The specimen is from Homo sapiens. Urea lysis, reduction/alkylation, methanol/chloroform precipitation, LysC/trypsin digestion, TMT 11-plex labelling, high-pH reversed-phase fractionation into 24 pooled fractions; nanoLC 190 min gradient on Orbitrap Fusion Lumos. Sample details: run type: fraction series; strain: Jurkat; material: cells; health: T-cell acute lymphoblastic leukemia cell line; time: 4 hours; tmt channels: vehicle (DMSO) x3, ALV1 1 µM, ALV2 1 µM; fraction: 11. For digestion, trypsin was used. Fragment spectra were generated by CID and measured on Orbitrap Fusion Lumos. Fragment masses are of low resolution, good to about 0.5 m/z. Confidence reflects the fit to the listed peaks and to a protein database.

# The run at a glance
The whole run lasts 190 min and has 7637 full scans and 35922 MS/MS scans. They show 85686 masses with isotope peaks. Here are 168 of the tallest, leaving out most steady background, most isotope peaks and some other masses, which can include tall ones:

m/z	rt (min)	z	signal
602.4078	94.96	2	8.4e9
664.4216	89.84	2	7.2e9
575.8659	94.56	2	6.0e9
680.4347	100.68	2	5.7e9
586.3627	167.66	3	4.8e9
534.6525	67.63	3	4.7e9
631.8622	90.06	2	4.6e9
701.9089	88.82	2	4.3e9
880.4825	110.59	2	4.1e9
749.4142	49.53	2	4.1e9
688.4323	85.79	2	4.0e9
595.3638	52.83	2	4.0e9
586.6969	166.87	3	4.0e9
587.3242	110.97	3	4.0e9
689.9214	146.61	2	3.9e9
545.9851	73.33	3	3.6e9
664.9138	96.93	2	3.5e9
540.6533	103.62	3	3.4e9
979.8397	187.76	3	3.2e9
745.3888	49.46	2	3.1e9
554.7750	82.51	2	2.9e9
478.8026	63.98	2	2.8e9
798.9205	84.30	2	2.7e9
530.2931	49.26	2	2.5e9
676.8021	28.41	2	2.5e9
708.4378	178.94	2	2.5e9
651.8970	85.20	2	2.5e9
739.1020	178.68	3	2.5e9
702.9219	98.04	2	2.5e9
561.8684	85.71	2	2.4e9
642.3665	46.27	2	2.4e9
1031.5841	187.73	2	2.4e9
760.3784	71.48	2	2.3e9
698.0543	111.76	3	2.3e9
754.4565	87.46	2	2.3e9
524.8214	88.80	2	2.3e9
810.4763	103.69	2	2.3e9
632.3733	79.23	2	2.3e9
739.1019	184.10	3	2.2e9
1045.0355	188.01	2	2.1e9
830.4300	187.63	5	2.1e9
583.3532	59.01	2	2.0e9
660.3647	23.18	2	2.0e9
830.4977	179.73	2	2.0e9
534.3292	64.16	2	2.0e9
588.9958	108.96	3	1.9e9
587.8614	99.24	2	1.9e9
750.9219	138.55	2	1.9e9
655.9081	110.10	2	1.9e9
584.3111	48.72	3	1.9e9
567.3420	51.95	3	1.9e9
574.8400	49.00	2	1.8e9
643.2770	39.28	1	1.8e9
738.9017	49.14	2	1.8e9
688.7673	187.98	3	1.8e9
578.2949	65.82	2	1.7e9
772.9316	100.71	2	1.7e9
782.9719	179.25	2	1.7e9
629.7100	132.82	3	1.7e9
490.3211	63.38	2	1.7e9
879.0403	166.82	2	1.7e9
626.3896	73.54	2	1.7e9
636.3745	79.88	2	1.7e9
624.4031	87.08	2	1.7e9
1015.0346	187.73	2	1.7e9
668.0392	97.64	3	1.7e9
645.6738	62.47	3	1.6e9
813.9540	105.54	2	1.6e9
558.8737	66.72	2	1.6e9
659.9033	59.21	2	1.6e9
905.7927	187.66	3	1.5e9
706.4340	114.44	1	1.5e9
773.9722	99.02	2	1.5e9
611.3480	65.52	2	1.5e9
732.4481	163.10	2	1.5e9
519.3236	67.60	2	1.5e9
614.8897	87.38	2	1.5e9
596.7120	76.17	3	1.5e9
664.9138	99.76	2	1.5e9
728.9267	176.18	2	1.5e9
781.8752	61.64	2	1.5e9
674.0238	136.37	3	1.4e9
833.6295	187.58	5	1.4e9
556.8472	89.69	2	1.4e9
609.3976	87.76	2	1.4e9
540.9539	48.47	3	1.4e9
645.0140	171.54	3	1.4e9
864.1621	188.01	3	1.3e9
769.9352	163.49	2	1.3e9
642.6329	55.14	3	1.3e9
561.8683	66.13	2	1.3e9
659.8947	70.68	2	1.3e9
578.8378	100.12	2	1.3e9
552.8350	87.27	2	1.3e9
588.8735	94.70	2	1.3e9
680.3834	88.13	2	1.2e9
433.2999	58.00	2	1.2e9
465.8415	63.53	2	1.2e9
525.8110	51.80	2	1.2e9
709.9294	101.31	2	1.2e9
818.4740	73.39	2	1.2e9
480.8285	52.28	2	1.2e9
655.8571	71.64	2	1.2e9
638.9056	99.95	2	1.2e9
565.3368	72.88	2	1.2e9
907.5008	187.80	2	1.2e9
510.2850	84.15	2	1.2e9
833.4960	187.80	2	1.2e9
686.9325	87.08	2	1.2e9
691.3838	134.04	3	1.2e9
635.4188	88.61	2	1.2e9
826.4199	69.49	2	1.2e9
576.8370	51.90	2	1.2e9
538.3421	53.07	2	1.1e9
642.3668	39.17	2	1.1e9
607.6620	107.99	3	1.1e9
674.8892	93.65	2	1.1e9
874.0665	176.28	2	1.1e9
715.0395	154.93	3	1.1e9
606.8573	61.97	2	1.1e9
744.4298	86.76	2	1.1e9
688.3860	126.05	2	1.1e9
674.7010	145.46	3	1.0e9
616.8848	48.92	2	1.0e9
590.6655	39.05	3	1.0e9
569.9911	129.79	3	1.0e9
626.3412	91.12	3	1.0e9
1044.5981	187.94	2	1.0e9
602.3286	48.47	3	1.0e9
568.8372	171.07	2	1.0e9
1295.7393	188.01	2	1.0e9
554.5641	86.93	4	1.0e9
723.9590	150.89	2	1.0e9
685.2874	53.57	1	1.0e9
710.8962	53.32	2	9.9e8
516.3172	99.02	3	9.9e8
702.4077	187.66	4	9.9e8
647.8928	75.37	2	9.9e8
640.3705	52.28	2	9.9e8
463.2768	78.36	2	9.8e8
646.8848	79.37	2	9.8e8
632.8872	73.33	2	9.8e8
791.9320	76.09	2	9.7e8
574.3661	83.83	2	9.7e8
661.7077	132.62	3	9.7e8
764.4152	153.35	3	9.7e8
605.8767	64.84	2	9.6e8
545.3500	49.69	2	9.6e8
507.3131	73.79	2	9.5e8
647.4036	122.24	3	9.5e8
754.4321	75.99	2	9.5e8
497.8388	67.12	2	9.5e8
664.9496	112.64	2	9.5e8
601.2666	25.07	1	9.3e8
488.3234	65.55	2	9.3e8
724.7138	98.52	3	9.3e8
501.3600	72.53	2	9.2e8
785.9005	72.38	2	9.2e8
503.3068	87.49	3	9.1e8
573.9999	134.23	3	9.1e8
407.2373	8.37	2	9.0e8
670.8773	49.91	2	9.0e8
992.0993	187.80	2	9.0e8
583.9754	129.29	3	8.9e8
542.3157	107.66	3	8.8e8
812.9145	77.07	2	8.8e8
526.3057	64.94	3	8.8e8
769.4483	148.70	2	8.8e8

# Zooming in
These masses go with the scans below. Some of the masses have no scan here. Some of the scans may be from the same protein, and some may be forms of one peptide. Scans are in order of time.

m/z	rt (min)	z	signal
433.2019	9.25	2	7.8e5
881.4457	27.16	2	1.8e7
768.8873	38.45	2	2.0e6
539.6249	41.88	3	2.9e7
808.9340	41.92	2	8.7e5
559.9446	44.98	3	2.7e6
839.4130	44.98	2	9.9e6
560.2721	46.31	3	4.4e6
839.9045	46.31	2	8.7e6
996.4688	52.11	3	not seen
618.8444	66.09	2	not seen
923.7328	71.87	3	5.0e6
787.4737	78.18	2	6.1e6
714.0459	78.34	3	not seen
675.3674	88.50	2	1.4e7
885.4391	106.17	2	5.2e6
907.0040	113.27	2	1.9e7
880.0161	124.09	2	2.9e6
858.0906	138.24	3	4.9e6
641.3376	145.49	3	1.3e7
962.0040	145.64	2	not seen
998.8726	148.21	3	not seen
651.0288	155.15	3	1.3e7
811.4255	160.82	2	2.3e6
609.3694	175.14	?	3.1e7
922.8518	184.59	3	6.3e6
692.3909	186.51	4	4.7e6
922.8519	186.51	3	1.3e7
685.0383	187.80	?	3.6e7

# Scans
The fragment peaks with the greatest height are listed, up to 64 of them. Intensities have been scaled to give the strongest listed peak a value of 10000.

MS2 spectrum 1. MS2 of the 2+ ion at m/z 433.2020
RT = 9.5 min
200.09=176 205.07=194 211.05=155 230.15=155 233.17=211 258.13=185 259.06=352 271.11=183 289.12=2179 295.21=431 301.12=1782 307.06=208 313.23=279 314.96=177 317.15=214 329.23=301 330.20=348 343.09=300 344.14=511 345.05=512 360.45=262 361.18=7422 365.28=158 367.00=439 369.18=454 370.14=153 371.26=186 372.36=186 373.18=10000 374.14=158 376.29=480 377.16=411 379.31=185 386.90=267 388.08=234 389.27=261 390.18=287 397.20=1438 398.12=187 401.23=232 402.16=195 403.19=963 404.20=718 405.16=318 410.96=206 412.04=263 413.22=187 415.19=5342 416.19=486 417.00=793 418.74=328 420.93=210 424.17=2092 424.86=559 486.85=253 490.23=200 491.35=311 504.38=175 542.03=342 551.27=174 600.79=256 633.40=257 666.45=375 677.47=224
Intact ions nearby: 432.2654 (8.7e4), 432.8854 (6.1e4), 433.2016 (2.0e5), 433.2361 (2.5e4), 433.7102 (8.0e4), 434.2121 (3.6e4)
Fragment ions: no ion series assigned
Proposed peptide: no reliable match

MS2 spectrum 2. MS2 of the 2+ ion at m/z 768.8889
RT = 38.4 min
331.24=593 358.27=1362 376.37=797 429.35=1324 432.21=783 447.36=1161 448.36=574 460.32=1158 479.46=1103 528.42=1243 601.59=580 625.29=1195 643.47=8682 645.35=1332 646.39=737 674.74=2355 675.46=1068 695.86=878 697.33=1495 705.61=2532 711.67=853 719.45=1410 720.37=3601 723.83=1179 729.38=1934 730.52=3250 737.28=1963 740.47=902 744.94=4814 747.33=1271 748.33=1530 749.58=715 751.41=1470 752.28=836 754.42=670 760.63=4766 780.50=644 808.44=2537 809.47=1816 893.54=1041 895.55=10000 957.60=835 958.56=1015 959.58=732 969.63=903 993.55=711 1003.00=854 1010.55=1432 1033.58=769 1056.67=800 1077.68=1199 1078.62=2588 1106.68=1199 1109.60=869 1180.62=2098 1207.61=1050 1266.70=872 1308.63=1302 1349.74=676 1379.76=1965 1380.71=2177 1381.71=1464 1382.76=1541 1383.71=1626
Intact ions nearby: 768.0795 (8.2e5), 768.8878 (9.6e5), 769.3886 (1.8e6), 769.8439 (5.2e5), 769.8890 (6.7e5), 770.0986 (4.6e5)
Fragment ions: b1 = 331.24, b2 = 460.32, b4 = 645.35, b4 isotope = 646.39, y6 = 729.38, a5 = 780.50, b5 = 808.44, y9 = 1077.68
Proposed peptide: (tmt)-TEGQYPSIC(cam)PR
Posterior probability: 90%
From: Protein mono-ADP-ribosyltransferase PARP4 (PARP4, Q9UKK3)

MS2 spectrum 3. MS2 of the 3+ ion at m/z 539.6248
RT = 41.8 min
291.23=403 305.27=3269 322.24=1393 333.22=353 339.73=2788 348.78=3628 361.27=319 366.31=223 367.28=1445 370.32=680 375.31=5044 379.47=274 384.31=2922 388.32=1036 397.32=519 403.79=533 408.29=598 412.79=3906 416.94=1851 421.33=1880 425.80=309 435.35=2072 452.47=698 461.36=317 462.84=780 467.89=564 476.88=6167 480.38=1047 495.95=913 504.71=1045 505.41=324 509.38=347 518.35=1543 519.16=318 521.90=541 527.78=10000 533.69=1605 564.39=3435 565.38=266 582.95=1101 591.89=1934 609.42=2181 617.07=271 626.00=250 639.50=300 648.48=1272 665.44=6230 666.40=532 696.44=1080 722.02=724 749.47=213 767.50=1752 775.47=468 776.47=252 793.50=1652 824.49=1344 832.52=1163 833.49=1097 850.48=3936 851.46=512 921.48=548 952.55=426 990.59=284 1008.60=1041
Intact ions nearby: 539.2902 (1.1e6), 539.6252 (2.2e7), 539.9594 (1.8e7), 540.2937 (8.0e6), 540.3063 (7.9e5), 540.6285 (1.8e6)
Fragment ions: b3++ = 305.27, y2 = 322.24, y5++ = 333.22, b4++ = 348.78, b1 = 367.28, b5++ = 384.31, y6-H2O++ = 388.32, y6++ = 397.32, b6-H2O++ = 403.79, b6++ = 412.79, y7-H2O++ = 416.94, y7++ = 425.80, y3 = 435.35, y8++ = 461.36, b7++ = 476.88, b2 = 480.38, y9-H2O++ = 495.95, y9++ = 504.71, b8-H2O++ = 518.35, b8++ = 527.78, precursor-H2O+++ = 533.69, y4 = 564.39, y4 isotope = 565.38, b9-H2O++ = 582.95, b9++ = 591.89, b3 = 609.42, y11++ = 626.00, b10++ or y5-NH3 = 648.48, y5 = 665.44, y5 isotope = 666.40, b4 = 696.44, b11++ = 722.02, b5-H2O = 749.47, b5 = 767.50, y6-H2O = 775.47, y6 = 793.50, b6 = 824.49, y7-H2O = 832.52, y7 = 850.48, y7 isotope = 851.46, y8 = 921.48, b7 = 952.55, y9-H2O = 990.59, y9 = 1008.60
Proposed peptide: (tmt)-HLESAGQTEIFR
Posterior probability: 99%
From: Spermatogenesis-defective protein 39 homolog (VIPAS39, Q9H9C1)

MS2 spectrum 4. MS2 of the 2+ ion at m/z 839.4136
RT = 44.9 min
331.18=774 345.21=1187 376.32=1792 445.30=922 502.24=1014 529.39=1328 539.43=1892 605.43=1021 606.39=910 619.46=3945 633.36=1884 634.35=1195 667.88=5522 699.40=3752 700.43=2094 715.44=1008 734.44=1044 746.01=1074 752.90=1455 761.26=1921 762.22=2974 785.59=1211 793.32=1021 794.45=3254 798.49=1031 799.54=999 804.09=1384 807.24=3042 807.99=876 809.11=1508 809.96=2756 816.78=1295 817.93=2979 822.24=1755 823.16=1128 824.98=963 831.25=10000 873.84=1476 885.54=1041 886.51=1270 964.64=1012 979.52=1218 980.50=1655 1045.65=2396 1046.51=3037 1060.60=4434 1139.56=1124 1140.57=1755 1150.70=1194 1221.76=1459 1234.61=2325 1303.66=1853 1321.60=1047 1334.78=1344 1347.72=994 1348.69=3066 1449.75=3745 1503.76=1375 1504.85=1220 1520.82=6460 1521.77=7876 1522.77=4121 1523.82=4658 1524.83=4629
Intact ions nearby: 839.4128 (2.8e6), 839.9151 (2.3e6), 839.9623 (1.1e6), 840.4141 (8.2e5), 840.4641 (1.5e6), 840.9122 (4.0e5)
Fragment ions: b1 = 331.18, y1 = 376.32, b2 = 445.30, b3 = 502.24, y2 = 539.43, a4 = 605.43, b4 = 633.36, y3 = 699.40, y3 isotope = 700.43, b5 = 793.32, y4 = 798.49, y5 = 885.54, b7 = 979.52, y6 = 1045.65, b8 = 1139.56, y9 = 1347.72
Proposed peptide: (tmt)-TNGMC(cam)SVC(cam)YK(tmt)
Posterior probability: 99%
From: AN1-type zinc finger protein 6 (ZFAND6, Q6FIF0) (or a close relative)

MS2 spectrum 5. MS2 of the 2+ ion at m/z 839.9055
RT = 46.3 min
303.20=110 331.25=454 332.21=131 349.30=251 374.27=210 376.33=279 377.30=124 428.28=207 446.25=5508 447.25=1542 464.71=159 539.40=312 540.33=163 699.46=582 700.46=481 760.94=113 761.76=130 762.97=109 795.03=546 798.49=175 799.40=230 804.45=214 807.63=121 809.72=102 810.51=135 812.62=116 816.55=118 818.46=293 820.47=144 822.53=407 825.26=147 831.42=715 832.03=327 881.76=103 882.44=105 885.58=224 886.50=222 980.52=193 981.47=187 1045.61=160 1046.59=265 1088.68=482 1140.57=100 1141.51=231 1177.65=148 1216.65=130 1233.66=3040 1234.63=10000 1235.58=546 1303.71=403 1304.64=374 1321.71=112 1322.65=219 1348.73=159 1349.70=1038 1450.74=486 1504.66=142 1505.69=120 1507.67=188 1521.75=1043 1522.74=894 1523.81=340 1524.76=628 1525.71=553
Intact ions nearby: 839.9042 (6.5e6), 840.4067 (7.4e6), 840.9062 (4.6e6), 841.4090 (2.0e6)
Compared with scan 4, this peptide measures about 0.98 Da heavier. Shared peaks include that scan's b1, y1, y2, y3, y4 and y5.
Fragment ions: b1 = 331.25, y1 = 376.33, b2-H2O = 428.28, b2 = 446.25, b2 isotope = 447.25, y2 = 539.40, y3 = 699.46, y4 = 798.49, y5 = 885.58, b7 = 980.52, b8 = 1140.57, y8 = 1233.66, b9 = 1303.71, b9 isotope = 1304.64
Proposed peptide: (tmt)-TN(deam)GMC(cam)SVC(cam)YK(tmt)
Posterior probability: 98%
From: AN1-type zinc finger protein 6 (ZFAND6, Q6FIF0) (or a close relative)

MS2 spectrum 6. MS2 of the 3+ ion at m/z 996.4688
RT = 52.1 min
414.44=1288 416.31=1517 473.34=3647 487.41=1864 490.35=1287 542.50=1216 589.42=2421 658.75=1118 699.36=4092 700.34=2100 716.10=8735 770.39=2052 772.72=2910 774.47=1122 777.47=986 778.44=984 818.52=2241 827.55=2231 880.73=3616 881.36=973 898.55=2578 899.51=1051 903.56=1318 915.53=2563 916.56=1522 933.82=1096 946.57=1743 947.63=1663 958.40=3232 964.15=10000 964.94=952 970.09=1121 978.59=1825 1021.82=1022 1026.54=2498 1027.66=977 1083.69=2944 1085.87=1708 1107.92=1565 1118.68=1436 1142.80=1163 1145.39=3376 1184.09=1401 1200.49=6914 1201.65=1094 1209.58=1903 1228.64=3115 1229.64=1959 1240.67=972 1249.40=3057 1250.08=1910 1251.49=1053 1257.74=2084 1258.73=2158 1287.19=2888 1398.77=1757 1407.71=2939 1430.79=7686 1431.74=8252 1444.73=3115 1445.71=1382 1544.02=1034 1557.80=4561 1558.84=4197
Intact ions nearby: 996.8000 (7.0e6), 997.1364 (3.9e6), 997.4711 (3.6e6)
Fragment ions: b7++ = 414.44, b2 = 416.31, y4-NH3 = 473.34, b3 = 487.41, y4 = 490.35, y9++ = 542.50, y5 = 589.42, b5 = 699.36, b5 isotope = 700.34, y12++ = 716.10, b6 or b14-H2O++ = 770.39, y13++ = 772.72, y7 = 818.52, b7 = 827.55, y15++ = 880.73, b8 = 898.55, b8 isotope = 899.51, y8 = 946.57, b18++ = 1021.82, b9 = 1026.54, b9 isotope = 1027.66, y9 = 1083.69, b19++ = 1085.87, b20++ = 1142.80, y21++ = 1145.39, b21++ = 1200.49, b11 = 1228.64, b22-H2O++ = 1240.67, b22++ = 1249.40, y23++ = 1251.49, y12 = 1430.79, y12 isotope = 1431.74, b13 = 1444.73, b13 isotope = 1445.71, b14 = 1557.80, b14 isotope = 1558.84
Proposed peptide: (tmt)-ADAPDAGAQSDSELPSYHQNDVSLDR
Posterior probability: 99%
From: Golgi-specific brefeldin A-resistance guanine nucleotide exchange factor 1 (GBF1, Q92538)

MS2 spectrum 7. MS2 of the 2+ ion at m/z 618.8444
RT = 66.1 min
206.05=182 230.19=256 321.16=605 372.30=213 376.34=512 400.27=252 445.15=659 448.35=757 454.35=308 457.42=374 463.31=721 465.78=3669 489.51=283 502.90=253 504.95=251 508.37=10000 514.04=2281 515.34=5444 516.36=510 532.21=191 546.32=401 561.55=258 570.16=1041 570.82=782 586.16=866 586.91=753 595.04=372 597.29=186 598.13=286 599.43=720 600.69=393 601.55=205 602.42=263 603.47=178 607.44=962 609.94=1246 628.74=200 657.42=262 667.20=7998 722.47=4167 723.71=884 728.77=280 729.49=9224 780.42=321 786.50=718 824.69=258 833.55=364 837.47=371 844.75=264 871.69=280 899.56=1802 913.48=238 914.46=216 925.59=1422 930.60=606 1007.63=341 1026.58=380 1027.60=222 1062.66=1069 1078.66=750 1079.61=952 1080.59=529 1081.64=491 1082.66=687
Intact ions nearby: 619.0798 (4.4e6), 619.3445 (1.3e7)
Fragment ions: y2-NH3 = 321.16, a2 = 372.30, b2 = 400.27, y4 = 508.37, b3 = 515.34, b3 isotope = 516.36, precursor-H2O++ = 609.94, y6 = 722.47, b5 = 729.49, b6 = 786.50, y7 = 837.47, b7 = 899.56, b8 = 1062.66
Proposed peptide: (tmt)-GLDVDGIYR
Posterior probability: 99%
From: Rho GTPase-activating protein 15 (ARHGAP15, Q53QZ3) (or a close relative)

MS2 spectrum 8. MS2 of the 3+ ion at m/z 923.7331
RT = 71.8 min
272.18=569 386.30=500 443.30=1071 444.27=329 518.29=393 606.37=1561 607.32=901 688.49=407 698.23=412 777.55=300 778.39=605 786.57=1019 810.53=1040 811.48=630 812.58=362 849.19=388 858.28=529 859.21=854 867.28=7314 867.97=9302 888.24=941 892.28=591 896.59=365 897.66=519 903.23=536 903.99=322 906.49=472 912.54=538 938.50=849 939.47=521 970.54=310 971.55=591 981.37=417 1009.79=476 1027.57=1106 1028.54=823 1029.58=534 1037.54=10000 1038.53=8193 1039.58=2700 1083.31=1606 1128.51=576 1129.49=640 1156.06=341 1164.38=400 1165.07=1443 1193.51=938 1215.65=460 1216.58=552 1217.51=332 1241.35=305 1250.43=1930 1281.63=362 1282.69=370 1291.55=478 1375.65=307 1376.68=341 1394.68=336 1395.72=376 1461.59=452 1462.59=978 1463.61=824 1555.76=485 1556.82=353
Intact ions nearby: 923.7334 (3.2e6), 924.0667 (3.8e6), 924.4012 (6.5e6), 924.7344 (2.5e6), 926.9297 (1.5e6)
Fragment ions: y2 = 272.18, y3 = 386.30, y4 = 443.30, y5 = 606.37, y12++ = 688.49, y7 = 810.53, y7 isotope = 811.48, y15++ = 867.28, b8 = 938.50, b8 isotope = 939.47, y8 = 970.54, y9 = 1027.57, y9 isotope = 1028.54, b9 = 1037.54, b9 isotope = 1038.53, y10 = 1128.51, y11 = 1215.65, b11 = 1281.63, y12 = 1375.65, b12-H2O = 1376.68, b12 = 1394.68
Proposed peptide: (ac)-AQETNHSQVPM(ox)LC(cam)STGC(cam)GFYGNPR
Posterior probability: 99%
From: AN1-type zinc finger protein 6 (ZFAND6, Q6FIF0)

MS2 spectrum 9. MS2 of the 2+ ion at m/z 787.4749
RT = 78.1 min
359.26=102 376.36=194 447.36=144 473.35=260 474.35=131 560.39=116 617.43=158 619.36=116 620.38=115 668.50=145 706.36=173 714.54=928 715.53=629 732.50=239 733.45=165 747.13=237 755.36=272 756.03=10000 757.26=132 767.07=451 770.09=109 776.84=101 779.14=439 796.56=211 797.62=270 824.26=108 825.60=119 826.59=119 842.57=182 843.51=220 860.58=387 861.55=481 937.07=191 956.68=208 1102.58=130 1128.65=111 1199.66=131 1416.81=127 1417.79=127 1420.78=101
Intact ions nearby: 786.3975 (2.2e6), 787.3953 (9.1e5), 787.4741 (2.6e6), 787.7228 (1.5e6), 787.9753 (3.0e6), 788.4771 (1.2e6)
Fragment ions: y1 = 376.36, y2 = 447.36, y5 = 714.54, b4 = 732.50, b5-NH3 = 843.51, b5 = 860.58
Proposed peptide: (tmt)-EM(ox)IIQPGIAK(tmt)
Posterior probability: 90%
From: TBC1 domain family member 13 (TBC1D13, Q9NVG8)

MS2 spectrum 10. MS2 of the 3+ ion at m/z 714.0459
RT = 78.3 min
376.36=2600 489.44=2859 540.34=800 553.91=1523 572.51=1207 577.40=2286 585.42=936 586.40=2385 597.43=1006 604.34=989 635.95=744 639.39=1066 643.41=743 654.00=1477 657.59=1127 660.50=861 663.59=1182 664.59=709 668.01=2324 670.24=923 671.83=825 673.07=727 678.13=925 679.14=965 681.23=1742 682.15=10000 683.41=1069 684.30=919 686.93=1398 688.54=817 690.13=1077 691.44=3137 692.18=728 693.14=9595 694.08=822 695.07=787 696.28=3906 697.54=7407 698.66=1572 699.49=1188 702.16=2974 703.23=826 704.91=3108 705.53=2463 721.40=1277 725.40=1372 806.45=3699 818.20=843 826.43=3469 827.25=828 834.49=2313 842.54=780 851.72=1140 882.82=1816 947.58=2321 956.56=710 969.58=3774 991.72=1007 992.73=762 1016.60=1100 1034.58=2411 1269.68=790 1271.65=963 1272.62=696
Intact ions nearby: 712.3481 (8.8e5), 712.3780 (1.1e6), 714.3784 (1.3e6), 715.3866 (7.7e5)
Fragment ions: y1 = 376.36, y2 = 489.44, y7++ = 553.91, b9-H2O++ = 577.40, b9++ or y3-H2O = 586.40, y8++ = 597.43, y3 = 604.34, y9++ = 654.00, b10++ = 668.01, y4 = 691.44, b5 = 721.40, b11++ = 725.40, y5 = 806.45, b13++ = 826.43, b6 = 834.49, b7 = 947.58, y6 = 969.58, b8-H2O = 1016.60, b8 = 1034.58
Proposed peptide: (tmt)-SSSTELLSHYDSDIK(tmt)
Posterior probability: 99%
From: Rho GTPase-activating protein 15 (ARHGAP15, Q53QZ3)

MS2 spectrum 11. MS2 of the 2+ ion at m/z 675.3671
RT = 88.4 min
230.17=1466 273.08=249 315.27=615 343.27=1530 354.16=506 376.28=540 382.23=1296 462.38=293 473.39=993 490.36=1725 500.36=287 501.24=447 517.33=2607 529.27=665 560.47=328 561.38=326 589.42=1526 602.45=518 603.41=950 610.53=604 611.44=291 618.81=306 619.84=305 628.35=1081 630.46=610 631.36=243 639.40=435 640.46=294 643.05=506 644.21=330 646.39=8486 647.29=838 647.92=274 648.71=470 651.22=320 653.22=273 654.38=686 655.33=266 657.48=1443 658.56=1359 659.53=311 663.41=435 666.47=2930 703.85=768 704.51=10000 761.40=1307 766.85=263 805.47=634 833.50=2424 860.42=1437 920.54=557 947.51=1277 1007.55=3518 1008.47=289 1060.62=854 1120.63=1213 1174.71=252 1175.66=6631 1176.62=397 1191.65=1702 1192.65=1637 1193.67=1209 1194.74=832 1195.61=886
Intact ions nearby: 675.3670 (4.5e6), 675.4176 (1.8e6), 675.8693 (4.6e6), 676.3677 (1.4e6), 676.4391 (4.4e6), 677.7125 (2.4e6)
Fragment ions: y2-NH3 = 273.08, a1 = 315.27, b1 = 343.27, a2 = 462.38, b2 = 490.36, y4-NH3 = 500.36, y4 = 517.33, b3 = 589.42, y5-H2O = 628.35, y5 = 646.39, y5 isotope = 647.29, precursor-H2O++ = 666.47, b4 = 704.51, y6 = 761.40, a5 = 805.47, b5 = 833.50, y7 = 860.42, b6 = 947.51, y8 = 1007.55, y8 isotope = 1008.47, b7 = 1060.62, b8 = 1175.66, b8 isotope = 1176.62
Proposed peptide: (tmt)-LFVDENLDR
Posterior probability: 99%
From: Nucleolar protein 4-like (NOL4L, Q96MY1) (or a close relative)

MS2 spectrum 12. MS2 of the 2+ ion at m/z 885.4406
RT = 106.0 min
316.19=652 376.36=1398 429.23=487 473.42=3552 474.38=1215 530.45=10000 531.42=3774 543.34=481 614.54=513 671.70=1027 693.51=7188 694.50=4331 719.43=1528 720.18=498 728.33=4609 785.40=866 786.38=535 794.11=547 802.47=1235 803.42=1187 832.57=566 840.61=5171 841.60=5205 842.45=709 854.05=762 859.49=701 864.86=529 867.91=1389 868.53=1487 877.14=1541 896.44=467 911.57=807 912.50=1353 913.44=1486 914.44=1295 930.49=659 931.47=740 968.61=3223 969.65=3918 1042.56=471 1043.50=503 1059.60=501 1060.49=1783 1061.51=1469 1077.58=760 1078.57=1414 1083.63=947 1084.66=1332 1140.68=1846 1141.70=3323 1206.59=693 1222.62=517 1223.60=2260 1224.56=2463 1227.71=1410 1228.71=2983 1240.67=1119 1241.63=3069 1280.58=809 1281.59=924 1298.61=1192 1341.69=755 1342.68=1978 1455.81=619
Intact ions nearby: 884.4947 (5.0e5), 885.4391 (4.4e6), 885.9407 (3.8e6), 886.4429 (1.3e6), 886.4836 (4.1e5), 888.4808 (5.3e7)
Fragment ions: b2 = 316.19, y1 = 376.36, b3 = 429.23, y2 = 473.42, y2 isotope = 474.38, y3 = 530.45, y3 isotope = 531.42, b4 = 543.34, y10++ = 614.54, y11++ = 671.70, y4 = 693.51, y12++ = 728.33, b7-NH3 = 785.40, b7-NH3 isotope = 786.38, b7 = 802.47, y5 = 840.61, b8 = 859.49, y6 = 911.57, b9-H2O = 912.50, b9-NH3 = 913.44, b9 = 930.49, y7 = 968.61, b10-H2O = 1059.60, b10-NH3 = 1060.49, b10-NH3 isotope = 1061.51, b10 = 1077.58, y8 = 1083.63, y9 = 1140.68, b11-H2O = 1222.62, b11-NH3 = 1223.60, y10 = 1227.71, b11 = 1240.67, b12-NH3 = 1280.58, y11 = 1341.69
Proposed peptide: WELNSGDGAFYGPK(tmt)
Posterior probability: 99%
From: Threonine--tRNA ligase 1, cytoplasmic (TARS1, P26639)

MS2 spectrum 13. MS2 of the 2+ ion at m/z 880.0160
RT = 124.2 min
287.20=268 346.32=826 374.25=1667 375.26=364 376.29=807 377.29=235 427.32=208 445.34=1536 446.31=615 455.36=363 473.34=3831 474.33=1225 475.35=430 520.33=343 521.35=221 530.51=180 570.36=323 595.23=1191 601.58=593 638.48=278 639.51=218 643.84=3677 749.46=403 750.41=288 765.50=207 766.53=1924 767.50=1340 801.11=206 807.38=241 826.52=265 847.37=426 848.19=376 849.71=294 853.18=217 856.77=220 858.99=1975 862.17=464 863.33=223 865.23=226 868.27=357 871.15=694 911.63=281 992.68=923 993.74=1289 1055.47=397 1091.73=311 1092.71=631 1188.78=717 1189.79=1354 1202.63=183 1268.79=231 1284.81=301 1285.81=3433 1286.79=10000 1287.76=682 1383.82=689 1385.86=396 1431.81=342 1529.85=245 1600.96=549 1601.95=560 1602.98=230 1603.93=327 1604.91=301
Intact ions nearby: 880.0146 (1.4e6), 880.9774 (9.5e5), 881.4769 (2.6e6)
Fragment ions: no ion series assigned
Proposed peptide: no reliable match

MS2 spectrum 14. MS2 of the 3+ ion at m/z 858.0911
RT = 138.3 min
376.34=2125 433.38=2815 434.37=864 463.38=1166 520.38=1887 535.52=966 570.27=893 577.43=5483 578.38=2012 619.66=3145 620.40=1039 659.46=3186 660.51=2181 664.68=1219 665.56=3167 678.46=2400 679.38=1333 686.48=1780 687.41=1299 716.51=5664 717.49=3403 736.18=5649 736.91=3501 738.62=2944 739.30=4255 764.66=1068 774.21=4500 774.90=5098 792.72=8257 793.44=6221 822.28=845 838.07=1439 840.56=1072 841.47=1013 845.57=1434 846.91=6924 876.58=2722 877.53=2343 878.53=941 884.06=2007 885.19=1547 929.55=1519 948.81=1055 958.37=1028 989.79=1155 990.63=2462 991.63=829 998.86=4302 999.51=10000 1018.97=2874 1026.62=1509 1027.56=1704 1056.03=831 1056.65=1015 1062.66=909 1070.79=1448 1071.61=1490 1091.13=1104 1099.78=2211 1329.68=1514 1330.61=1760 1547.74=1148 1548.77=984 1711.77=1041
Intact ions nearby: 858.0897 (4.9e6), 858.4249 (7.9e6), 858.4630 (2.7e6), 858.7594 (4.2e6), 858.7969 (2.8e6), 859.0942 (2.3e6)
Fragment ions: y1 = 376.34, y2 = 433.38, y2 isotope = 434.37, y3 = 520.38, b3 or b8++ = 535.52, y4 = 577.43, y4 isotope = 578.38, y5 = 678.46, y5 isotope = 679.38, b11++ = 738.62, b12++ = 774.21, b14++ = 884.06, b16-H2O++ = 989.79, b16++ = 998.86, y8 = 1026.62, b18++ = 1070.79
Proposed peptide: (tmt)-SAFEGYNAC(cam)VFAYGQTGSGK(tmt)
Posterior probability: 99%
From: Kinesin-like protein KIF16B (KIF16B, Q96L93)

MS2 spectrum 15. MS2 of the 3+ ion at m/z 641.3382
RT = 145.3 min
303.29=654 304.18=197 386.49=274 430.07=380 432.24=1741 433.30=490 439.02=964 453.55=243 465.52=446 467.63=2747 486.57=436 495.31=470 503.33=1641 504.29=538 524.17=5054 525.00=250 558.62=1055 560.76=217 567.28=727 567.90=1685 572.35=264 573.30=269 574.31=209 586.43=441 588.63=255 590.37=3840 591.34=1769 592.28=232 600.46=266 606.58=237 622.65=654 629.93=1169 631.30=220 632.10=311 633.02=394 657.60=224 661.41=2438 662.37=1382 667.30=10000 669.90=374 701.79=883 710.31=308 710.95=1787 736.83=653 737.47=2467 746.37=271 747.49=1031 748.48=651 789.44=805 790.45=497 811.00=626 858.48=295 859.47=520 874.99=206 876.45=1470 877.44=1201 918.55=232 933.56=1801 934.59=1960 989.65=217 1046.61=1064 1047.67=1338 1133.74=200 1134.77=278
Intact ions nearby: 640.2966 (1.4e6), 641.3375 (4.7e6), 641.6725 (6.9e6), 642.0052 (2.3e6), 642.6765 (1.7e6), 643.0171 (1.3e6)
Fragment ions: y2 = 303.29, y3 = 432.24, y3 isotope = 433.30, y8++ = 439.02, y9++ = 495.31, y4 = 503.33, y4 isotope = 504.29, b6++ = 524.17, b7-H2O++ = 558.62, y5-NH3 = 573.30, y5 = 590.37, y5 isotope = 591.34, b3 = 600.46, y6 = 661.41, y6 isotope = 662.37, b9++ = 667.30, b4 = 747.49, b4 isotope = 748.48, y7 = 789.44, y8-H2O = 858.48, y8-NH3 = 859.47, y8 = 876.45, b5 = 933.56, y9 = 989.65, b6 = 1046.61, b7 = 1133.74
Proposed peptide: (tmt)-LQEFWISQASAEQR
Posterior probability: 99%
From: Probable ATP-dependent RNA helicase DHX34 (DHX34, Q14147)

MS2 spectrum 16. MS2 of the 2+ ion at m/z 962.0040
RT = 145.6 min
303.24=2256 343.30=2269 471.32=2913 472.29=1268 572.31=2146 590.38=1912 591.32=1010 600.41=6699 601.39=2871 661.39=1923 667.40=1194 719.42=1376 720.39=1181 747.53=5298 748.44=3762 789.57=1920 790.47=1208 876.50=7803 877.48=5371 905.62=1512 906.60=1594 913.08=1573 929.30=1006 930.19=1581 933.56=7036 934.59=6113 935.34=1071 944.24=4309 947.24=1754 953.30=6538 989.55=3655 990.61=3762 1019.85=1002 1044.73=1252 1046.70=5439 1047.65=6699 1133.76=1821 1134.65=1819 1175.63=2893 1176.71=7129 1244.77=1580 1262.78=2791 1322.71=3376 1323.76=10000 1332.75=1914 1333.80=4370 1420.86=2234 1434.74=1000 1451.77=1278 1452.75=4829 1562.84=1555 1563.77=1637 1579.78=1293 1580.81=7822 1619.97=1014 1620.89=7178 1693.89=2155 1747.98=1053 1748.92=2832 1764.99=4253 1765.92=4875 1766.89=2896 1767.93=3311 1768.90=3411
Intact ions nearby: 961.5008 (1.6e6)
Fragment ions: y2 = 303.24, b1 = 343.30, b2 = 471.32, b2 isotope = 472.29, y5-H2O or a3 = 572.31, y5 = 590.38, b3 = 600.41, b3 isotope = 601.39, y6 = 661.39, a4 = 719.42, b4 = 747.53, y7 = 789.57, y8 = 876.50, y8 isotope = 877.48, a5 = 905.62, b5 = 933.56, y9 = 989.55, b6 = 1046.70, b7 = 1133.76, y10 = 1175.63, b8-NH3 = 1244.77, y11 = 1322.71, b9 = 1332.75, y12-NH3 = 1434.74, y12 = 1451.77, y13-NH3 = 1562.84, y13-NH3 isotope = 1563.77, y13 = 1579.78, b12 = 1619.97, b13 = 1747.98
Proposed peptide: (tmt)-LQEFWISQASAEQR selected as M+1
Posterior probability: 85%
Alternative assignments: (tmt)-LQEFWISQ(deam)ASAEQR (confidence 10%)
Either deamidation, or the instrument picked a heavier isotope.
From: Probable ATP-dependent RNA helicase DHX34 (DHX34, Q14147)

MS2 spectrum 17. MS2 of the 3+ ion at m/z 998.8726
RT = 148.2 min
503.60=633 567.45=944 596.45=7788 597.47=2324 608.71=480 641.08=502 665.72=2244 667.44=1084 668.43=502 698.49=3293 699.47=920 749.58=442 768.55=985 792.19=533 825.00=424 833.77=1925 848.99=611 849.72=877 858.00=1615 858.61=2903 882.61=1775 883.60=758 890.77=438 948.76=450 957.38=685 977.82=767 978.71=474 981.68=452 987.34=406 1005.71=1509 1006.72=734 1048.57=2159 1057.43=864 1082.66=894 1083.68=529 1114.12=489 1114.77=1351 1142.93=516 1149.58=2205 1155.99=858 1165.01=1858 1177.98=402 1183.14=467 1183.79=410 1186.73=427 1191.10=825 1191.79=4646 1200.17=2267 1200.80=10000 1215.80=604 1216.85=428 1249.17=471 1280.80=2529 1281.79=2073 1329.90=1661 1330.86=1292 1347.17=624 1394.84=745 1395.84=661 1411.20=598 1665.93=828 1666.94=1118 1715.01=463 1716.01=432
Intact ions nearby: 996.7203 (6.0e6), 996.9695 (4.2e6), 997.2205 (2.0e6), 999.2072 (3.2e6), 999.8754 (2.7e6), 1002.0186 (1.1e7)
Fragment ions: b7++ = 503.60, b3 = 567.45, y5 = 596.45, y5 isotope = 597.47, y12++ = 641.08, b10++ = 665.72, y6 = 667.44, y6 isotope = 668.43, b4 = 698.49, b4 isotope = 699.47, y7 = 768.55, b13-H2O++ = 792.19, y16++ = 833.77, b14++ = 858.00, y8 = 882.61, y8 isotope = 883.60, y17++ = 890.77, b16++ = 957.38, b7 = 1005.71, b7 isotope = 1006.72, b18++ = 1057.43, y10 = 1082.66, y10 isotope = 1083.68, b19++ = 1114.12, y22++ = 1149.58, b20-H2O++ = 1155.99, b20++ = 1165.01, y11 = 1183.79, b21++ = 1200.17, b9 = 1215.80, b9 isotope = 1216.85, y12 = 1280.80, y12 isotope = 1281.79, b10 = 1329.90, b10 isotope = 1330.86, y13 = 1394.84, y13 isotope = 1395.84, y16 = 1665.93, b14 = 1715.01, b14 isotope = 1716.01
Proposed peptide: (tmt)-LSHMPPLPLNPSSNPTSLNTAPPVQR
Posterior probability: 99%
From: B-cell CLL/lymphoma 9 protein (BCL9, O00512)

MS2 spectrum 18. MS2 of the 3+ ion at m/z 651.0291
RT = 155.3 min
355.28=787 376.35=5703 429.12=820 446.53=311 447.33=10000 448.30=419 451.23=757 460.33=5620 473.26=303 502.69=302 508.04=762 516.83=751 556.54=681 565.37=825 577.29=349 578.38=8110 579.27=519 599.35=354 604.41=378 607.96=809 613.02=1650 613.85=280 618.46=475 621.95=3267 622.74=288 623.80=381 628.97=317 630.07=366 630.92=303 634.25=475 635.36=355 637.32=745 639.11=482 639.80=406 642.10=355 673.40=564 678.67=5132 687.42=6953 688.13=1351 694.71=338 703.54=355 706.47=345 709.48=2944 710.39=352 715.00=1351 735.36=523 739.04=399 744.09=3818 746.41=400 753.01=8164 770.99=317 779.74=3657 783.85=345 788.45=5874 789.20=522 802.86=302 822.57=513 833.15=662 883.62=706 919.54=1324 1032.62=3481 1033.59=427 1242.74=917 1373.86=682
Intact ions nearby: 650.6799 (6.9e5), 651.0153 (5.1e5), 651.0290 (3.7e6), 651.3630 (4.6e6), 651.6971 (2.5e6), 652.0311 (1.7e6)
Fragment ions: y4++ = 355.28, y1 = 376.35, y2 = 447.33, y2 isotope = 448.30, b9++ = 460.33, b11++ = 565.37, y3 = 578.38, y3 isotope = 579.27, b12-H2O++ = 613.02, b12++ = 621.95, y9-H2O++ = 628.97, b13-H2O++ = 678.67, b13++ = 687.42, y4 = 709.48, y4 isotope = 710.39, y11++ = 715.00, b14-H2O++ = 744.09, b14++ = 753.01, b15-H2O++ = 779.74, b15++ = 788.45, y5 = 822.57, y13++ = 833.15, y14++ = 883.62, y6 or b9 = 919.54, b10 or y7 = 1032.62, b12 = 1242.74, b13 = 1373.86
Proposed peptide: NATVHPGLELPLMMAK(tmt)
Posterior probability: 99%
From: Phosphoribosyl pyrophosphate synthase-associated protein 1 (PRPSAP1, Q14558)

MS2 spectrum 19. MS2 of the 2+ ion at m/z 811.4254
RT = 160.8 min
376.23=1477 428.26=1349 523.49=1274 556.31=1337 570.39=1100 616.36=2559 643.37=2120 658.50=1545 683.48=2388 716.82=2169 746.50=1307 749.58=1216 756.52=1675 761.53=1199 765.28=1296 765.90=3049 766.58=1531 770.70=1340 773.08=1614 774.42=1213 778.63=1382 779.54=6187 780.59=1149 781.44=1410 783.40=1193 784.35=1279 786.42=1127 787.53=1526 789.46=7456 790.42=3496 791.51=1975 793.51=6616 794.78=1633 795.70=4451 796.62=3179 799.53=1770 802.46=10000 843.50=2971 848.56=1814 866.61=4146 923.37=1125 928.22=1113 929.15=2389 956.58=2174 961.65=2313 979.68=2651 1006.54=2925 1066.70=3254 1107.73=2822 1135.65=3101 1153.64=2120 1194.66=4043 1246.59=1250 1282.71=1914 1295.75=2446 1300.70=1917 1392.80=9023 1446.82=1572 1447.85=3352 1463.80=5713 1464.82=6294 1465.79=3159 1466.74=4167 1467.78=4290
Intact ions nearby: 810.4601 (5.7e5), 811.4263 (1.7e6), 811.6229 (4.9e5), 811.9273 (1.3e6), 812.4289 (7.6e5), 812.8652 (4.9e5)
Fragment ions: b2 = 428.26, y4 = 556.31, b4 = 616.36, y5 = 643.37, y6 = 756.52, b5-H2O = 761.53, b5 = 779.54, b5 isotope = 780.59, precursor-H2O++ = 802.46, y7 = 843.50, b6-H2O = 848.56, b6 = 866.61, b7-H2O = 961.65, b7 = 979.68, y8 = 1006.54, b8 = 1066.70, y9 = 1107.73, b9-H2O = 1135.65, b9 = 1153.64, y10 = 1194.66, b10-H2O = 1282.71, y11 = 1295.75, b10 = 1300.70, b11 = 1447.85
Proposed peptide: (tmt)-PTSTYSLSSFFR
Posterior probability: 99%
From: Spermatogenesis-defective protein 39 homolog (VIPAS39, Q9H9C1)

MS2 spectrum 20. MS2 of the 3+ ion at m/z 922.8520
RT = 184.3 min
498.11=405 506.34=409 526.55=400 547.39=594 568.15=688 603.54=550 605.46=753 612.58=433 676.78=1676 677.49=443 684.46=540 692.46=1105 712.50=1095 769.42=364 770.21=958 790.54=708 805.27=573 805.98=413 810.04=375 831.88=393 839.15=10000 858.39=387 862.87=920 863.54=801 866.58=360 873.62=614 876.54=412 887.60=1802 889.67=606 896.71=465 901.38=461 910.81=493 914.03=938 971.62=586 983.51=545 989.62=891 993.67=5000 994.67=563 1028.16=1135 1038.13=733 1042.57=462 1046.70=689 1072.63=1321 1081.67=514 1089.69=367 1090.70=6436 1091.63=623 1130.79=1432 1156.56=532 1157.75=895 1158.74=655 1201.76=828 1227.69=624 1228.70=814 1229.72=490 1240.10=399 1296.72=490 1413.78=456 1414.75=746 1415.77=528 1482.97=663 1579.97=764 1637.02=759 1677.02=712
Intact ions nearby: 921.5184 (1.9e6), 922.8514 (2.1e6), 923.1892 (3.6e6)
Fragment ions: b2 = 506.34, b3 = 605.46, b4 = 692.46, y6 = 712.50, y15++ = 790.54, b14-H2O++ = 810.04, y16++ = 839.15, b6 = 876.54, b15++ = 887.60, y17++ = 889.67, y8 = 896.71, b7 or y19++ = 989.62, y9 = 993.67, y9 isotope = 994.67, b18++ = 1028.16, y20++ = 1038.13, b8-H2O = 1072.63, y21++ = 1081.67, b8 = 1090.70, b8 isotope = 1091.63, y10 = 1130.79, y11 = 1201.76, y14 = 1482.97, y15 = 1579.97, b14 = 1637.02, y16 = 1677.02
Proposed peptide: (tmt)-EFVSPSLTPPPAIAHPALPTIPER
Posterior probability: 99%
From: Unconventional prefoldin RPB5 interactor 1 (URI1, O94763)

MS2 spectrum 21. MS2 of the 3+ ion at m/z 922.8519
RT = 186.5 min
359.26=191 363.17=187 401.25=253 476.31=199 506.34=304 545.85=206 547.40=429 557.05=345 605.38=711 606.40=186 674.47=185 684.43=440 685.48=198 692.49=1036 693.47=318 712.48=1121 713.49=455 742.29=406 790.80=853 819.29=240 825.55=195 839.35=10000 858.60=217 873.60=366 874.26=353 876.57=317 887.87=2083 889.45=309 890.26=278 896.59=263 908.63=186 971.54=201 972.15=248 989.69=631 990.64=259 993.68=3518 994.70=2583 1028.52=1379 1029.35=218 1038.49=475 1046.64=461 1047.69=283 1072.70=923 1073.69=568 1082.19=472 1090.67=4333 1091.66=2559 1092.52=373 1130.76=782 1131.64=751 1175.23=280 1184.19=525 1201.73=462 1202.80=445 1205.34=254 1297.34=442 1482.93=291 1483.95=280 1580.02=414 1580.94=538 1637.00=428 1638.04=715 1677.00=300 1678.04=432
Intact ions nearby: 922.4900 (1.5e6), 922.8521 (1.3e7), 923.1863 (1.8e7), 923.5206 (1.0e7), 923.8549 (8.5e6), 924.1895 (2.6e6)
The same precursor as scan 20, but 2 min later. The peaks in common include that scan's y9, y10, y11, y14, y15, y15++, y16 and y16++.
Fragment ions: b1 = 359.26, y3 = 401.25, b2 = 506.34, b3 = 605.38, b3 isotope = 606.40, b4-H2O = 674.47, y13-H2O++ = 684.43, b4 = 692.49, y6 = 712.48, y6 isotope = 713.49, y14++ = 742.29, y15++ = 790.80, b14++ = 819.29, y7 = 825.55, y16++ = 839.35, b6-H2O = 858.60, b6 = 876.57, b15++ = 887.87, y8 = 896.59, y9 = 993.68, y9 isotope = 994.70, b18++ = 1028.52, b8-H2O or y21-H2O++ = 1072.70, b8 = 1090.67, b8 isotope = 1091.66, y10 = 1130.76, y11 = 1201.73, y14 = 1482.93, y14 isotope = 1483.95, y15 = 1580.02, b14 = 1637.00, y16 = 1677.00
Proposed peptide: (tmt)-EFVSPSLTPPPAIAHPALPTIPER
Posterior probability: 99%
From: Unconventional prefoldin RPB5 interactor 1 (URI1, O94763)

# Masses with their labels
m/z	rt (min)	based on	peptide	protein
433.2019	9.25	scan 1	unassigned	-
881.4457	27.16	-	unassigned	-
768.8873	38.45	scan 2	(tmt)-TEGQYPSIC(cam)PR	PARP4
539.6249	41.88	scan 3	(tmt)-HLESAGQTEIFR	VIPAS39
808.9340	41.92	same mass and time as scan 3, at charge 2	(tmt)-HLESAGQTEIFR	VIPAS39
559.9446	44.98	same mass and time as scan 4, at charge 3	(tmt)-TNGMC(cam)SVC(cam)YK(tmt)	ZFAND6 (or a close relative)
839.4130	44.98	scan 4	(tmt)-TNGMC(cam)SVC(cam)YK(tmt)	ZFAND6 (or a close relative)
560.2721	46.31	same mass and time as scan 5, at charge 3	(tmt)-TN(deam)GMC(cam)SVC(cam)YK(tmt)	ZFAND6 (or a close relative)
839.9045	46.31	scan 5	(tmt)-TN(deam)GMC(cam)SVC(cam)YK(tmt)	ZFAND6 (or a close relative)
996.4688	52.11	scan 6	(tmt)-ADAPDAGAQSDSELPSYHQNDVSLDR	GBF1
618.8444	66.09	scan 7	(tmt)-GLDVDGIYR	ARHGAP15 (or a close relative)
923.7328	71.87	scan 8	(ac)-AQETNHSQVPM(ox)LC(cam)STGC(cam)GFYGNPR	ZFAND6
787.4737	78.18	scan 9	(tmt)-EM(ox)IIQPGIAK(tmt)	TBC1D13
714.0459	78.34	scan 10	(tmt)-SSSTELLSHYDSDIK(tmt)	ARHGAP15
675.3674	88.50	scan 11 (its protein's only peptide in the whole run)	(tmt)-LFVDENLDR	NOL4L (or a close relative) (rests on one peptide)
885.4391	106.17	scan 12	WELNSGDGAFYGPK(tmt)	TARS1
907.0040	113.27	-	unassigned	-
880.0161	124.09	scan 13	unassigned	-
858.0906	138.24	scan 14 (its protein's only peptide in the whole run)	(tmt)-SAFEGYNAC(cam)VFAYGQTGSGK(tmt)	KIF16B (rests on one peptide)
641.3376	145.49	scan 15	(tmt)-LQEFWISQASAEQR	DHX34
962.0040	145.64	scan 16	(tmt)-LQEFWISQASAEQR selected as M+1	DHX34
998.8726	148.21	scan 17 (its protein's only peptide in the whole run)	(tmt)-LSHMPPLPLNPSSNPTSLNTAPPVQR	BCL9 (rests on one peptide)
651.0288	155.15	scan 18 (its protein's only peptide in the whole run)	NATVHPGLELPLMMAK(tmt)	PRPSAP1 (rests on one peptide)
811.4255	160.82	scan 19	(tmt)-PTSTYSLSSFFR	VIPAS39
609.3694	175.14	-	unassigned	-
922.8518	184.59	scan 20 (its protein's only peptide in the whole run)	(tmt)-EFVSPSLTPPPAIAHPALPTIPER	URI1 (rests on one peptide)
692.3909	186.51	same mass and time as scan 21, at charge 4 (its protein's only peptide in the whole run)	(tmt)-EFVSPSLTPPPAIAHPALPTIPER	URI1 (rests on one peptide)
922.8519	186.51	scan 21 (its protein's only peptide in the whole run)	(tmt)-EFVSPSLTPPPAIAHPALPTIPER	URI1 (rests on one peptide)
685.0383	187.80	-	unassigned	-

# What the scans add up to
- Scans 3 and 19: 2 peptides of Spermatogenesis-defective protein 39 homolog (VIPAS39, Q9H9C1). These scans cover residues 103-114 and 309-320 of its 493 residues.
- Scans 4, 5 and 8: 2 peptides of AN1-type zinc finger protein 6 (ZFAND6, Q6FIF0). These scans cover residues 2-35 of its 208 residues. 1 of the peptides could also come from a close relative.
- Scans 7 and 10: 2 peptides of Rho GTPase-activating protein 15 (ARHGAP15, Q53QZ3). These scans cover residues 210-224 and 309-317 of its 475 residues. 1 of the peptides could also come from a close relative.